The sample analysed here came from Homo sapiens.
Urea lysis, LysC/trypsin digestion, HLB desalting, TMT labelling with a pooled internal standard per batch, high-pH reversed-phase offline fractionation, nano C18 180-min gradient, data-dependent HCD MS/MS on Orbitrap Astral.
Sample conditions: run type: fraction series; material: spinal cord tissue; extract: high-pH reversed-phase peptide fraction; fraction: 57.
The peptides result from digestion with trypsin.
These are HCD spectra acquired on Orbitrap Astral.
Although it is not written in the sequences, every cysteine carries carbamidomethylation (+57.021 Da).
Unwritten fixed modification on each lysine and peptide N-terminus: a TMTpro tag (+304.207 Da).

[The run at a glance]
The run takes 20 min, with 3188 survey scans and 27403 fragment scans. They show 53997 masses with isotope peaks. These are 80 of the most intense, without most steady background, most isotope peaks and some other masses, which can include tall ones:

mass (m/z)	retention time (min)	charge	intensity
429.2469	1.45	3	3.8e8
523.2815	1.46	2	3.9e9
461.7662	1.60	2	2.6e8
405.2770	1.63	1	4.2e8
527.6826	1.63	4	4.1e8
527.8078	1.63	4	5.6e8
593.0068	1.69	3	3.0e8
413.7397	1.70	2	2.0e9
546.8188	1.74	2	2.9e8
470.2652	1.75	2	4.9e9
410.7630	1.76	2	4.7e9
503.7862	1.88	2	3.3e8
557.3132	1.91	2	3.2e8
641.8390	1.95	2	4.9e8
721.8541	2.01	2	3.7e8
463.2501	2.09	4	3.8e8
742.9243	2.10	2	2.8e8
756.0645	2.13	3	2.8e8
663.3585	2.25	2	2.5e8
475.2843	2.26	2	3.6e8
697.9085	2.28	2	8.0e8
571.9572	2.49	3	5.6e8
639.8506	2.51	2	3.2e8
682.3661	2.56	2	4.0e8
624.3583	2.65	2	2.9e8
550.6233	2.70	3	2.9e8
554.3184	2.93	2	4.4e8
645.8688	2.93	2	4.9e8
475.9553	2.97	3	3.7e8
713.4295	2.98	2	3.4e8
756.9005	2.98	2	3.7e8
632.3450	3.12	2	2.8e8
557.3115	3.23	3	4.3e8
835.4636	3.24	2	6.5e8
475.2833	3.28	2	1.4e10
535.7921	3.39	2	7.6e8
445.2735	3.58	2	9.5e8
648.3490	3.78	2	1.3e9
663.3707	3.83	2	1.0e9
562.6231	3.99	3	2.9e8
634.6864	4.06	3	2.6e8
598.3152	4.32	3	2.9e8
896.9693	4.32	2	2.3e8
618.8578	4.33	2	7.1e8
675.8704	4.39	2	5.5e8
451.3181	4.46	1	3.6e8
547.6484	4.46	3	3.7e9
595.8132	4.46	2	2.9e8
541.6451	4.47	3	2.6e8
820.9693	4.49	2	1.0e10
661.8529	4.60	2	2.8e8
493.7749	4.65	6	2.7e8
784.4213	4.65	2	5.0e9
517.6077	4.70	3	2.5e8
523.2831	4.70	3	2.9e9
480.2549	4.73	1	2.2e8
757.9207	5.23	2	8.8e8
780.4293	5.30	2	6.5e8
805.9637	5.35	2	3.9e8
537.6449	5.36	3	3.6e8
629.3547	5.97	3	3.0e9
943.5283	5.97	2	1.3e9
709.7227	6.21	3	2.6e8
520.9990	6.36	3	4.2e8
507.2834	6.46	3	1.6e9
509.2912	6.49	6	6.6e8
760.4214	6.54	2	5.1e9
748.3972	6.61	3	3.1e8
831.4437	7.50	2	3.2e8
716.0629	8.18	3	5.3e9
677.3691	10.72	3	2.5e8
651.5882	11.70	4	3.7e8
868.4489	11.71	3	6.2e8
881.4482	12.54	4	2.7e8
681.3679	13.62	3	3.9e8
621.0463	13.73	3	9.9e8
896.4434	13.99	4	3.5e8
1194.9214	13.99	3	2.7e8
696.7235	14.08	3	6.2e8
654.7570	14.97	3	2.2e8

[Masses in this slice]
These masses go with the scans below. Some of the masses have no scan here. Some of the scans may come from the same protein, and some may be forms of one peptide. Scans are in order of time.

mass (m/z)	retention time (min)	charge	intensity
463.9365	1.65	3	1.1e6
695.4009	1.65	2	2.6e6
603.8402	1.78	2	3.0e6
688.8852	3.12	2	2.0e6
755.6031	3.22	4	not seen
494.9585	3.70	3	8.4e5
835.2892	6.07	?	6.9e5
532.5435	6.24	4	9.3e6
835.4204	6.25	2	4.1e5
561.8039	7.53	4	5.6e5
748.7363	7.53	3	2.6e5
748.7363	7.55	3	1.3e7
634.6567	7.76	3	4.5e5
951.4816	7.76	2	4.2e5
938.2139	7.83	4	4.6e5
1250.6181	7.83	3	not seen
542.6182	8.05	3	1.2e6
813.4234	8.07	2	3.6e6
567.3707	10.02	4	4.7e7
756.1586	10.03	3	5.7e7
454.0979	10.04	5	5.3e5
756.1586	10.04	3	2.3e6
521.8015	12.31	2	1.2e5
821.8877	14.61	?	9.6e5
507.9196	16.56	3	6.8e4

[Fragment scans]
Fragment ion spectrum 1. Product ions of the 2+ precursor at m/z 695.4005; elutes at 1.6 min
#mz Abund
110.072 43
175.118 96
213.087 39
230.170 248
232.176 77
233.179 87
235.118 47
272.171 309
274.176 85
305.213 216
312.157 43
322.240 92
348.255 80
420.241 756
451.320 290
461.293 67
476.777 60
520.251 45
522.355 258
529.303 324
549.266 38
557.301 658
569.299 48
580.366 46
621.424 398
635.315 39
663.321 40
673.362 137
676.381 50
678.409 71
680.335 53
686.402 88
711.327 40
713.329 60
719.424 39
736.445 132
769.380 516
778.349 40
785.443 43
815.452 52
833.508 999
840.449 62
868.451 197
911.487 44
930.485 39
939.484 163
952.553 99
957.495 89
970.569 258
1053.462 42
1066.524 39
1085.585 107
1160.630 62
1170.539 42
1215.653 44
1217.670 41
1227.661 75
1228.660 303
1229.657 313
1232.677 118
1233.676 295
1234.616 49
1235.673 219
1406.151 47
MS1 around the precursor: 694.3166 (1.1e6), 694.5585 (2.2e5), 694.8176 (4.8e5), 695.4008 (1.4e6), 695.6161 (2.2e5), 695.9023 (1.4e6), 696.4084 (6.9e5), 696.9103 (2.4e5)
Marked peaks: y1 +K at 451.320, y2 +A at 522.355, y3 +V at 621.424, y4 +D at 736.445, y5 +P at 833.508, y6 +H at 970.569, b1 +D at 420.241, b2 +H at 557.301, b4 +PD at 769.380, b5 +V at 868.451, b6 +A at 939.484, y4-NH3 at 719.424, y6-H2O at 952.553, y6-H2O^2+ at 476.777, a2 at 529.303, a5 at 840.449, a6 at 911.487, p-H2O^2+ at 686.402, internal PD at 213.087, internal HP at 235.118, internal PDV at 312.157, imm. H at 110.072, tag ion at 305.213
Assignment: DHPDVAK (99%)
From: Kinesin light chain 1 (KLC1, Q07866) (or a close relative)

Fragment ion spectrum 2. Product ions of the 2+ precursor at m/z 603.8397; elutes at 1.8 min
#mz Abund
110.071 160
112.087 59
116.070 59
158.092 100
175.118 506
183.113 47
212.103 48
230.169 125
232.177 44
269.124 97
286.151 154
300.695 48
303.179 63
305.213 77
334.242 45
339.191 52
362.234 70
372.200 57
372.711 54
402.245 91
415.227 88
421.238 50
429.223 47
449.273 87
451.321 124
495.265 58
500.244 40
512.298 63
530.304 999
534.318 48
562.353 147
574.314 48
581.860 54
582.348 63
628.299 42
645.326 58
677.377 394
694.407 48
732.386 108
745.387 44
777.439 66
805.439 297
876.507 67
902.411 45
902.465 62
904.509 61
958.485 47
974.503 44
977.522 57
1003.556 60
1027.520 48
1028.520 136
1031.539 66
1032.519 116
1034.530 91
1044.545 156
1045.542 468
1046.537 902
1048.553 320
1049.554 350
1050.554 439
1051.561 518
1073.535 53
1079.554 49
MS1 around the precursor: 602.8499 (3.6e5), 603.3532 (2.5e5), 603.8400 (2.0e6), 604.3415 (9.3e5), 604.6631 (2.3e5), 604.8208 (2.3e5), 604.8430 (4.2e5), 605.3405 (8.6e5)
Marked peaks: y1 +R at 175.118, y2 +Q at 303.179, y3 +V at 402.245, y4 +Q at 530.304, y5 +N(deam) at 645.326, b1 +G at 362.234, b2 +S at 449.273, b3 +L at 562.353, b4 +N(deam) at 677.377, b5 +Q at 805.439, b6 +V at 904.509, y1-NH3 at 158.092, y2-NH3 at 286.151, y5-NH3 at 628.299, a1 at 334.242, a5 at 777.439, a6 at 876.507, imm. R-NH3 at 112.087, tag ion at 305.213
Assignment: GSLN(deam)QVQR (99%)
From: Myelin P2 protein (PMP2, P02689)

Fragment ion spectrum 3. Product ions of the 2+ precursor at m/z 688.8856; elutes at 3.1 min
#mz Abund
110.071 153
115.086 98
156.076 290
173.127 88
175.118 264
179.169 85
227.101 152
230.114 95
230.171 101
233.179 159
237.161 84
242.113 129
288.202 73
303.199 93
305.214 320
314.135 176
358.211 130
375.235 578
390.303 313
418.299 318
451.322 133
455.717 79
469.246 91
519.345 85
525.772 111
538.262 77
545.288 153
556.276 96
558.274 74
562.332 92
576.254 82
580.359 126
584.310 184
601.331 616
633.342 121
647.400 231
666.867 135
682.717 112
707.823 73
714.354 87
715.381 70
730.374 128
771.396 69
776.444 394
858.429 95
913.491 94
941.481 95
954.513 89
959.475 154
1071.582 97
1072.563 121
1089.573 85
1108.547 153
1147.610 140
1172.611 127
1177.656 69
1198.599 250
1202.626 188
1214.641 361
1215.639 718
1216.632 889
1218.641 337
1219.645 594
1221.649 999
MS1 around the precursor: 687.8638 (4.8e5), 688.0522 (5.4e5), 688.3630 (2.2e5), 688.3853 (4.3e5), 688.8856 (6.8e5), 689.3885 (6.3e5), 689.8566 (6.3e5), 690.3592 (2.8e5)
Marked peaks: y1 +R at 175.118, y2 +I at 288.202, y3 +S at 375.235, y5 +PE at 601.331, y6 +E at 730.374, y7 +Q at 858.429, y8 +T at 959.475, b1 +L at 418.299, b2 +T at 519.345, b3 +Q at 647.400, b4 +E at 776.444, b7 +PES at 1089.573, y3-NH3 at 358.211, y5-NH3 at 584.310, y8-H2O at 941.481, a1 at 390.303, internal PES at 314.135, tag ion at 305.214
Assignment: LTQEPESIR (99%)
From: Clathrin light chain B (CLTB, P09497)

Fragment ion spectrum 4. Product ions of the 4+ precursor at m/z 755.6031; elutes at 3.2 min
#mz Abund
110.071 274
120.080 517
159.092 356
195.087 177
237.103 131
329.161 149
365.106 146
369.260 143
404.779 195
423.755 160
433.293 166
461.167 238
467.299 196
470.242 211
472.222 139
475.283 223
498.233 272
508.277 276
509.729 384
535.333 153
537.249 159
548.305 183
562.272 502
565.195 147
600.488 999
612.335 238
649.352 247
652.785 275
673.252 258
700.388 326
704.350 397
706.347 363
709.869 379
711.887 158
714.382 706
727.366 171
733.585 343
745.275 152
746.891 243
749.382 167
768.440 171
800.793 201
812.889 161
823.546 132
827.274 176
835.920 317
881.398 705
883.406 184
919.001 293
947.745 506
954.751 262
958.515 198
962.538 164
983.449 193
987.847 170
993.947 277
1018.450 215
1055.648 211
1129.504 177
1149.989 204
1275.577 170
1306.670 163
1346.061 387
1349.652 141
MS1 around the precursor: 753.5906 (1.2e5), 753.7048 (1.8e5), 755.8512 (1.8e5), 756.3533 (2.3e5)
Marked peaks: y4 at 562.272, y7 +GFD at 881.398, y8 +H at 1018.450, y8^2+ at 509.729, b1^2+ +K at 369.260, b2^2+ +A at 404.779, b3^2+ +G at 433.293, b7^2+ at 714.382, b9^2+ +NE at 835.920, imm. H at 110.071, imm. F at 120.080
Assignment: KAGCECLNESDEHGFDNCLR (90%)
From: Thioredoxin-like protein 1 (TXNL1, O43396)

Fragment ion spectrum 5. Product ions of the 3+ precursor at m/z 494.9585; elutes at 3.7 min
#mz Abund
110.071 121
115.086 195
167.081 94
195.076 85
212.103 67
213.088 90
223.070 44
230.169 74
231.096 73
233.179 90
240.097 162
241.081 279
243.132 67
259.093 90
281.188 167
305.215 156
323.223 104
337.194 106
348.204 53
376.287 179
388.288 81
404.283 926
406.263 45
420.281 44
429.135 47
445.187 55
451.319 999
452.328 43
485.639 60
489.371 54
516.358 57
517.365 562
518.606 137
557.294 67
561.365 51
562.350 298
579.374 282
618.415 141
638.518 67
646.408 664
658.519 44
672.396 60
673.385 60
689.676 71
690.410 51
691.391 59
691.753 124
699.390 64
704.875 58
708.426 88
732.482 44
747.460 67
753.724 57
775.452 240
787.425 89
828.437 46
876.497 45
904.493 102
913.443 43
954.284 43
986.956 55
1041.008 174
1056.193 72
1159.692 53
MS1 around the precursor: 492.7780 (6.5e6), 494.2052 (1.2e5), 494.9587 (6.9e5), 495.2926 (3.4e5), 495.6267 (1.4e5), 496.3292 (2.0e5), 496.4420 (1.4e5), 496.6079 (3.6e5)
Marked peaks: y1 +K at 451.319, y2 +Q at 579.374, y3 +E at 708.426, b1 +V at 404.283, b2 +L at 517.365, b3 +E at 646.408, b4 +E at 775.452, b5 +E at 904.493, y2-H2O at 561.365, y2-NH3 at 562.350, y3-H2O at 690.410, y3-NH3 at 691.391, a1 at 376.287, a2 at 489.371, a3 at 618.415, a4 at 747.460, a5 at 876.497, internal EE-CO at 231.096, internal EE-H2O at 241.081, internal LE at 243.132, internal EE at 259.093, tag ion at 305.215
Assignment: VLEEEQK (98%)
From: Ubiquinone biosynthesis protein COQ9, mitochondrial (COQ9, O75208)

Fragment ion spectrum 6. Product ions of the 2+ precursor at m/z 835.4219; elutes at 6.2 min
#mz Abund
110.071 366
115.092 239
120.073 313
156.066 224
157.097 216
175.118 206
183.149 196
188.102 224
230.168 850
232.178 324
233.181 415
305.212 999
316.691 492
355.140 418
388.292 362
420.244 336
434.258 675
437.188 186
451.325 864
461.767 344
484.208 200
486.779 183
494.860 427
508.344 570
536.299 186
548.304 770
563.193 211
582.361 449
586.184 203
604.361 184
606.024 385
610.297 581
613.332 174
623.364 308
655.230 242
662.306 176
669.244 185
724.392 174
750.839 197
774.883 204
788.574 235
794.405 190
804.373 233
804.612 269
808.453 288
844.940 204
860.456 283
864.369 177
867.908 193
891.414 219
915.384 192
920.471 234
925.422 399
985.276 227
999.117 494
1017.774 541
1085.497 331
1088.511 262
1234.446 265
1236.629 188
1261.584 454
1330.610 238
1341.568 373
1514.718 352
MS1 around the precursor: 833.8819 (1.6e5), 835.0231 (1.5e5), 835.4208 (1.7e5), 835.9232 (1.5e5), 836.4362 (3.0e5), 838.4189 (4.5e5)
Marked peaks: y1 +K at 451.325, y2 +M at 582.361, y4 +DY at 860.456, b1 +E at 434.258, b2 +N at 548.304, b5 +FDD at 925.422
Assignment: ENFDDYMK (99%)
From: Myelin P2 protein (PMP2, P02689) (or a close relative)

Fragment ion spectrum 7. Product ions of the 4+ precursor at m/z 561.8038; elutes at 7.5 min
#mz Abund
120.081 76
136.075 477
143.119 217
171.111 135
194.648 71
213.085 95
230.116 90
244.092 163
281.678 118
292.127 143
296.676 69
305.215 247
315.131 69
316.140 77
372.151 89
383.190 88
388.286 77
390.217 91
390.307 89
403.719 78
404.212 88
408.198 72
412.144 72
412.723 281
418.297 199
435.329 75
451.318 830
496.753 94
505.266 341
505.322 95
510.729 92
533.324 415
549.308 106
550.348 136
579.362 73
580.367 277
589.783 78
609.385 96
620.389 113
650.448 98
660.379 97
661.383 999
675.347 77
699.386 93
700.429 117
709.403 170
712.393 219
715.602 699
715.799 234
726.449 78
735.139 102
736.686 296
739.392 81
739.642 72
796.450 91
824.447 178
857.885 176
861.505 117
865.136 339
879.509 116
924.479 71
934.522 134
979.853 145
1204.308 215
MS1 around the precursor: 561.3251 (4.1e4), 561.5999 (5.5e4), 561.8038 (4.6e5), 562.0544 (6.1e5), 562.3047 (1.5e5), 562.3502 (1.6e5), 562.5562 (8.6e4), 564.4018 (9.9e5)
Marked peaks: y1 +K at 451.318, y2 +E at 580.367, y3 +E at 709.403, y5 +GL at 879.509, b1 +I at 418.297, b2 +D at 533.324, b3 +Q at 661.383, b4 +Y at 824.447, y2-H2O^2+ at 281.678, y5-H2O at 861.505, a1 at 390.307, a4 at 796.450, internal GAD at 244.092, internal GADA at 315.131, internal QGAD at 372.151, imm. Y at 136.075, tag ion at 305.215
Assignment: IDQYQGADAVGLEEK (99%)
From: Thioredoxin-like protein 1 (TXNL1, O43396)

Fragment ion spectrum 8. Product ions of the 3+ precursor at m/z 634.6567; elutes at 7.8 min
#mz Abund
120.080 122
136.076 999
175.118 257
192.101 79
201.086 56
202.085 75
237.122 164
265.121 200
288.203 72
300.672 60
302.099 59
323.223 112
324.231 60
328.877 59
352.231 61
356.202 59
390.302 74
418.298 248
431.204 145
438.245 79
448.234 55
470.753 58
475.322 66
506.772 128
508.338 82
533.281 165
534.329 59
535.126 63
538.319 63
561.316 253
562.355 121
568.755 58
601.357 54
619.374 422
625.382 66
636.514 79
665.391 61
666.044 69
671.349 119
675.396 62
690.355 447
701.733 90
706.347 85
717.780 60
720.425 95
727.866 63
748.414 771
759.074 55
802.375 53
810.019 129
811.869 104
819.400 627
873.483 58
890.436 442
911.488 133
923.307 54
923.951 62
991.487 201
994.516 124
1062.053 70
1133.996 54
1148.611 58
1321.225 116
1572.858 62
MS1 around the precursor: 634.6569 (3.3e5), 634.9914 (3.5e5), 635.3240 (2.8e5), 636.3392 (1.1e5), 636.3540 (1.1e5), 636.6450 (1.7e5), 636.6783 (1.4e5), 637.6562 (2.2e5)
Marked peaks: y1 +R at 175.118, y2 +I at 288.203, y3 +C at 448.234, y4 +L at 561.316, y5 +E at 690.355, y6 +E at 819.400, y7 +A at 890.436, y8 +T at 991.487, b1 +L at 418.298, b2 +G at 475.322, b3 +S at 562.355, b4 +G at 619.374, b5 +E at 748.414, b6 +Y at 911.488, y3-NH3 at 431.204, y6-NH3 at 802.375, b4-H2O at 601.357, b7-H2O at 994.516, a1 at 390.302, a5 at 720.425, internal AE at 201.086, imm. Y at 136.076
Assignment: LGSGEYTAEELCIR (99%)
From: Tyrosine-protein kinase JAK1 (JAK1, P23458)

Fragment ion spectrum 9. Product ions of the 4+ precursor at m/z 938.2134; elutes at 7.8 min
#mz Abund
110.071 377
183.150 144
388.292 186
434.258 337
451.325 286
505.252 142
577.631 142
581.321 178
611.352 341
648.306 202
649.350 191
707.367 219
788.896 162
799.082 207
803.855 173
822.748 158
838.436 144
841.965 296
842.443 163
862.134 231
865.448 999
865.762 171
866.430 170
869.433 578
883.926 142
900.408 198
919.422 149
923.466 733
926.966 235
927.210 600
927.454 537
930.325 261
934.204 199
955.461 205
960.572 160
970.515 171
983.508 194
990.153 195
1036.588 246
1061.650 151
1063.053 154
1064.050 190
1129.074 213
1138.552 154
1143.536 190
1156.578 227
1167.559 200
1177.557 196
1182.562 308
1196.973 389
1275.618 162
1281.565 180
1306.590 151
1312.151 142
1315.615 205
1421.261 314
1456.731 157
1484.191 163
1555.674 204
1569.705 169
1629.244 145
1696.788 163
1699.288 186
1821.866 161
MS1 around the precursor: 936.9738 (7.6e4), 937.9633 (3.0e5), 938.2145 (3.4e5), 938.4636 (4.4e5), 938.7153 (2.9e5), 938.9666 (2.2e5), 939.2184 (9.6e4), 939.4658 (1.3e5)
Marked peaks: y1 +K at 451.325, y2 +C at 611.352, y4 +EE at 869.433, b1 +E at 434.258, b2 +F at 581.321, b13^2+ at 1064.050, b16^3+ +MHA at 822.748, b17^3+ +E at 865.762, b4-H2O at 707.367, imm. H at 110.071
Assignment: EFGSVDDEN(deam)KPIWMHAEEREECK with an M+1 precursor (40%); else EFGSVDDENKPIWMHAEEREECK with an M+2 precursor (35%); else something unlisted (25%)
A deamidated peptide is hard to tell from a heavier isotope of the unmodified one.
From: Kinesin light chain 1 (KLC1, Q07866), if the peptide is right

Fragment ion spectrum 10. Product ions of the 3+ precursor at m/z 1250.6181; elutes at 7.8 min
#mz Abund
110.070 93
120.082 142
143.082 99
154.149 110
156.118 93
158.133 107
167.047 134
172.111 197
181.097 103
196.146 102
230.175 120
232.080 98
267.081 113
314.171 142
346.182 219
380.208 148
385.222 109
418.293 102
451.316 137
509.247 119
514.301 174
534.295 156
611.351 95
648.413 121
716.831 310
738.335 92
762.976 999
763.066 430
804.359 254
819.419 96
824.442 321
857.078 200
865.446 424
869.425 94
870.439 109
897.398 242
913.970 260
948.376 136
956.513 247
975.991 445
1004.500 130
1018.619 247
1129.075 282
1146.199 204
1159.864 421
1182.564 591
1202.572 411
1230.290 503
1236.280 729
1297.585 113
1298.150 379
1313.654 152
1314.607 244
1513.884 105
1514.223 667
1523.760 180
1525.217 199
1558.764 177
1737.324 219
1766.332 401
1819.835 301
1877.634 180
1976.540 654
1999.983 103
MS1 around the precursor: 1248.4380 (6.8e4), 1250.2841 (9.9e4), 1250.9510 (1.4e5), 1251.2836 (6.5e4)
Marked peaks: y1 +K at 451.316, y2 +C at 611.351, y4 +EE at 869.425, b5 at 824.442, b9 at 1297.585, b10^2+ +K at 865.446, b11^2+ +P at 913.970, b14^2+ +IWM at 1129.075, imm. H at 110.070, imm. F at 120.082
Assignment: EFGSVDDENKPIWMHAEEREECK with an M+2 precursor (70%); else something unlisted (30%)
From: Kinesin light chain 1 (KLC1, Q07866), if the peptide is right

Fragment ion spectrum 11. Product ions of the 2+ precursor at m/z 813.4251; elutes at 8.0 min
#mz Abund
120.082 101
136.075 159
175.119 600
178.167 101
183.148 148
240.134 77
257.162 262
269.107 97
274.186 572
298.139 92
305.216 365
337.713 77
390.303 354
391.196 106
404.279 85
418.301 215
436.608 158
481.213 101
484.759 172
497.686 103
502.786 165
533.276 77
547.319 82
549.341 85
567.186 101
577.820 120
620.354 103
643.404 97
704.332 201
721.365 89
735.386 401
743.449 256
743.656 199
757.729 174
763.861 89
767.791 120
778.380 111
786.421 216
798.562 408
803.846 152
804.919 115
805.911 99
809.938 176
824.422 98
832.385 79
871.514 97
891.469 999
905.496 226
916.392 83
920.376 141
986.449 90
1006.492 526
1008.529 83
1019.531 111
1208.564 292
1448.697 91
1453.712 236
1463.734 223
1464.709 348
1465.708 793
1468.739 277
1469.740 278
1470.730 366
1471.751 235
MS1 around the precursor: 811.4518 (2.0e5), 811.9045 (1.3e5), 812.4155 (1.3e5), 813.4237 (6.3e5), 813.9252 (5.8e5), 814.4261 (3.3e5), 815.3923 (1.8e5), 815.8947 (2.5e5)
Marked peaks: y1 +R at 175.119, y2 +V at 274.186, y6 at 721.365, y7 +G at 778.380, y8 +I at 891.469, y9 +D at 1006.492, y11 +SD at 1208.564, b1 +L at 418.301, b3 +SD at 620.354, b4 +D at 735.386, b6 +IG at 905.496, b7 +N at 1019.531, y2-NH3 at 257.162, y6-NH3 at 704.332, a1 at 390.303, p-NH3^2+ at 804.919, imm. F at 120.082, tag ion at 305.216
Assignment: LSDDIGNFGEVR (99%)
From: Sodium- and chloride-dependent glycine transporter 1 (SLC6A9, P48067)

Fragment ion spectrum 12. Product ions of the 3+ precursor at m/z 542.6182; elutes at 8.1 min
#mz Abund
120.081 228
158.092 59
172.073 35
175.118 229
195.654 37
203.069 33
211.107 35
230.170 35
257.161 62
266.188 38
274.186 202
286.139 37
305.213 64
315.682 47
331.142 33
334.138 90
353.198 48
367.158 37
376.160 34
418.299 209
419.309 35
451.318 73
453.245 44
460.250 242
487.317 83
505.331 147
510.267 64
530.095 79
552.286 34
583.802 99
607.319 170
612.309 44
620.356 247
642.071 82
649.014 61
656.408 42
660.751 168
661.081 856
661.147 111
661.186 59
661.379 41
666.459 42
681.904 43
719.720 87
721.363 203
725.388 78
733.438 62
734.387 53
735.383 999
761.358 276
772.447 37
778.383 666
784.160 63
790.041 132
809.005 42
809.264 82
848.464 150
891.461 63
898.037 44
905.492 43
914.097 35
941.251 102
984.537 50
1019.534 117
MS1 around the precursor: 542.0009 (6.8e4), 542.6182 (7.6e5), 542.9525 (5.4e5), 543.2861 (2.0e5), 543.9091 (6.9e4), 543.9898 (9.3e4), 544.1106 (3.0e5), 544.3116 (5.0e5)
Same neutral mass as scan 11, at another charge and at about the same time. Recurring here: that scan's b4, b6, b7, y1, y2, y6, y7 and y8.
Marked peaks: y1 +R at 175.118, y2 +V at 274.186, y4 +GE at 460.250, y5 +F at 607.319, y6 +N at 721.363, y7 +G at 778.383, y8 +I at 891.461, b1 +L at 418.299, b2 +S at 505.331, b3 +D at 620.356, b4 +D at 735.383, b5 +I at 848.464, b6 +G at 905.492, b7 +N at 1019.534, y1-NH3 at 158.092, y2-NH3 at 257.161, y7-NH3 at 761.358, b2-H2O at 487.317, internal GN at 172.073, internal DIG at 286.139, internal FGE at 334.138, internal GNFG at 376.160, imm. F at 120.081, tag ion at 305.213
Assignment: LSDDIGNFGEVR (99%)
From: Sodium- and chloride-dependent glycine transporter 1 (SLC6A9, P48067)

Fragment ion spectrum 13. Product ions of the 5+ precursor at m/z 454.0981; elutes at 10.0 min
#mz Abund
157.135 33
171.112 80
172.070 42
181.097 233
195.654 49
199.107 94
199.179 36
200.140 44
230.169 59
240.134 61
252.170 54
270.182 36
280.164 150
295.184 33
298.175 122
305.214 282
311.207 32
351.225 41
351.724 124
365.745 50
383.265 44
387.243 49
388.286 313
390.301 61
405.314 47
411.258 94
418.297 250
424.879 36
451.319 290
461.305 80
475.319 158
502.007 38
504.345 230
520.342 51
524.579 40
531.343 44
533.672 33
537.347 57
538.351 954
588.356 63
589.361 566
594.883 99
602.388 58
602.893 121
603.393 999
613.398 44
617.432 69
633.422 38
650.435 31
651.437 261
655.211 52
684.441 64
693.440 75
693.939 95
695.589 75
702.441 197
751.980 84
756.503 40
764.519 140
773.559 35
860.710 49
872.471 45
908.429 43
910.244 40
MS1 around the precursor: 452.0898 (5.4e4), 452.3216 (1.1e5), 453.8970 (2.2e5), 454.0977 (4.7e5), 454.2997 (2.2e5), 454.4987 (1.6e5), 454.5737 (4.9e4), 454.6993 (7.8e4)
Marked peaks: y1 +K at 451.319, y2 +S at 538.351, y3 +I at 651.437, y4 +I at 764.519, y7^2+ +PTV at 531.343, b1 +L at 418.297, b2 +G at 475.319, b3 +N at 589.361, b4 +L at 702.441, b6^2+ +AK at 603.393, b9^2+ +PTV at 751.980, y2-H2O at 520.342, y3-H2O at 633.422, b4-H2O at 684.441, b6-NH3^2+ at 594.883, b8-H2O^2+ at 693.440, a1 at 390.301, internal PT-CO at 171.112, internal GN at 172.070, internal PT-H2O at 181.097, internal PT at 199.107, internal PTV-H2O at 280.164, internal PTV at 298.175, internal PTVI at 411.258, internal AK at 504.345, internal LAK at 617.432, tag ion at 305.214, b8-H2O^2+ isotope at 693.939
Assignment: LGNLAKPTVIISK (99%)
From: Myelin P2 protein (PMP2, P02689)

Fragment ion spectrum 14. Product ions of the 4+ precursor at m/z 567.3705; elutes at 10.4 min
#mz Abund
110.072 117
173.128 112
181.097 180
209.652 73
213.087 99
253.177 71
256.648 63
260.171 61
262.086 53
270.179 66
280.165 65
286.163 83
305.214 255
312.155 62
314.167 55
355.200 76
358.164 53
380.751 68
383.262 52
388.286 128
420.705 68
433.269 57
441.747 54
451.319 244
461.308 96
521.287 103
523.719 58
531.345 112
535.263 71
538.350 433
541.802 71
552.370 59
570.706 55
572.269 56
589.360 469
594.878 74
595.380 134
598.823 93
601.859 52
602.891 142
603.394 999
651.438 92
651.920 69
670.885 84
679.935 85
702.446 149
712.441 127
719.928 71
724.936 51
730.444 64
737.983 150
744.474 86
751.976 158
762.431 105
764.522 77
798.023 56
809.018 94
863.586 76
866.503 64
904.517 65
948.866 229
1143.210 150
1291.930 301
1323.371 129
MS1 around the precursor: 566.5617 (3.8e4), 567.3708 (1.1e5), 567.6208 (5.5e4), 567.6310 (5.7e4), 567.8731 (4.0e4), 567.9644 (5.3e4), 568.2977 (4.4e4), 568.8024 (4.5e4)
Same neutral mass as scan 13, at another charge and at about the same time. Shared peaks include scan 13's b4, b6^2+, b9^2+, y1, y2, y3, y4 and y7^2+.
Marked peaks: y1 +K at 451.319, y2 +S at 538.350, y3 +I at 651.438, y4 +I at 764.522, y5 +V at 863.586, y7^2+ +PT at 531.345, b3 +LGN at 589.360, b4 +L at 702.446, b6^2+ +AK at 603.394, b7^2+ +P at 651.920, b9^2+ +TV at 751.976, b6-NH3^2+ at 594.878, tag ion at 305.214
Assignment: LGNLAKPTVIISK (99%)
From: Myelin P2 protein (PMP2, P02689)

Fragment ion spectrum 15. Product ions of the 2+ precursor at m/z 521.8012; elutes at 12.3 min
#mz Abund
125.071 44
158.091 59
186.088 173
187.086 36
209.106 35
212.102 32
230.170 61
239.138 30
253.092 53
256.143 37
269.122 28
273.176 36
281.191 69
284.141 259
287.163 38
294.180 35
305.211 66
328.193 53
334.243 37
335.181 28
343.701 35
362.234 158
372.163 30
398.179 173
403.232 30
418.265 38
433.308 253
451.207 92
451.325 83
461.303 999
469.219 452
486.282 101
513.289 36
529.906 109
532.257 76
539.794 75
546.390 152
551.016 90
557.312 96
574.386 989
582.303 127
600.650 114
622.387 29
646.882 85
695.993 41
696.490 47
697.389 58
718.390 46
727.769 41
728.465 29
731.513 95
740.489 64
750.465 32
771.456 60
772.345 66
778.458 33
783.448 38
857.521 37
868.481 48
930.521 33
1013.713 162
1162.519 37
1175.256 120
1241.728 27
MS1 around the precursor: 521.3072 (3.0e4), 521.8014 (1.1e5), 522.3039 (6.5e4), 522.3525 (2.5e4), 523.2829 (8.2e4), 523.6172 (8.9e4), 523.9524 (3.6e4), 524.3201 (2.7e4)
Marked peaks: none made
Assignment: not identified

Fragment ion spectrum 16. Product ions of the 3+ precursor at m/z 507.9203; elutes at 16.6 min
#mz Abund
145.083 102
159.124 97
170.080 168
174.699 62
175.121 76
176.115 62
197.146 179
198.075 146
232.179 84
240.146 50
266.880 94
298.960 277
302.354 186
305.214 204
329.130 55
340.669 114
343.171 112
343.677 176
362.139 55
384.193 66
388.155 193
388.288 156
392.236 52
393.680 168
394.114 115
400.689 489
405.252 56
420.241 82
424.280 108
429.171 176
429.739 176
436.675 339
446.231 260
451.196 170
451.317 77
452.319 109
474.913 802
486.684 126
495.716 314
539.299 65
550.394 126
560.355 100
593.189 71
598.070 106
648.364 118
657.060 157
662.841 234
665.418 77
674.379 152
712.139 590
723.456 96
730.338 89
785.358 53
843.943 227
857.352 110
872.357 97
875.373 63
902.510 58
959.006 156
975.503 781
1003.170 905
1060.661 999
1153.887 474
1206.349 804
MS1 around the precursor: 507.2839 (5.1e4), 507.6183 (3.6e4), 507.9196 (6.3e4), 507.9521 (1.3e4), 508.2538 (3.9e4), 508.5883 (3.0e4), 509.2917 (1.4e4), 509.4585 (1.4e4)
Marked peaks: none made
Assignment: unknown

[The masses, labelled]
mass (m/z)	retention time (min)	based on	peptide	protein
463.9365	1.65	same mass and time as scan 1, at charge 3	DHPDVAK	KLC1 (or a close relative)
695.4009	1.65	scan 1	DHPDVAK	KLC1 (or a close relative)
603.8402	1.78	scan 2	GSLN(deam)QVQR	PMP2
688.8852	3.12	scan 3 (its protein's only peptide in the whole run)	LTQEPESIR	CLTB (rests on one peptide)
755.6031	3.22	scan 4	KAGCECLNESDEHGFDNCLR	TXNL1
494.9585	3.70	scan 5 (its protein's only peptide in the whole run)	VLEEEQK	COQ9 (rests on one peptide)
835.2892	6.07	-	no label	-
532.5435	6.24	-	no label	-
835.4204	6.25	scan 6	ENFDDYMK	PMP2 (or a close relative)
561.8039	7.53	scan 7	IDQYQGADAVGLEEK	TXNL1
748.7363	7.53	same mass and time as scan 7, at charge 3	IDQYQGADAVGLEEK	TXNL1
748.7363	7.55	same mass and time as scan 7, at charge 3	IDQYQGADAVGLEEK	TXNL1
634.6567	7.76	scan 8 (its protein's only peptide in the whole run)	LGSGEYTAEELCIR	JAK1 (rests on one peptide)
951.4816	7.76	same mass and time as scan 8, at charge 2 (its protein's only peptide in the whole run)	LGSGEYTAEELCIR	JAK1 (rests on one peptide)
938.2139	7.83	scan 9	EFGSVDDEN(deam)KPIWMHAEEREECK with an M+1 precursor (only a guess)	KLC1, if the peptide is right
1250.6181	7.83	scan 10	EFGSVDDENKPIWMHAEEREECK with an M+2 precursor (uncertain)	KLC1, if the peptide is right
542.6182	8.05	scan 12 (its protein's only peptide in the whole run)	LSDDIGNFGEVR	SLC6A9 (rests on one peptide)
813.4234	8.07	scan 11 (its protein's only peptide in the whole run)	LSDDIGNFGEVR	SLC6A9 (rests on one peptide)
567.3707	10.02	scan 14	LGNLAKPTVIISK	PMP2
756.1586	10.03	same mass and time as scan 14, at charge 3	LGNLAKPTVIISK	PMP2
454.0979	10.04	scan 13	LGNLAKPTVIISK	PMP2
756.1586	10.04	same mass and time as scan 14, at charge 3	LGNLAKPTVIISK	PMP2
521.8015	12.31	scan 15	no label	-
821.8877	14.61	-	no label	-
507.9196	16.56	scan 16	no label	-

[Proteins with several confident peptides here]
- Scans 2, 6, 13 and 14: 3 peptides of Myelin P2 protein (PMP2, P02689). These scans cover residues 15-22, 33-45 and 90-97 of its 132 residues. 1 of the peptides could also come from a close relative.
- Scans 4 and 7: 2 peptides of Thioredoxin-like protein 1 (TXNL1, O43396). These scans cover residues 88-102 and 132-151 of its 289 residues.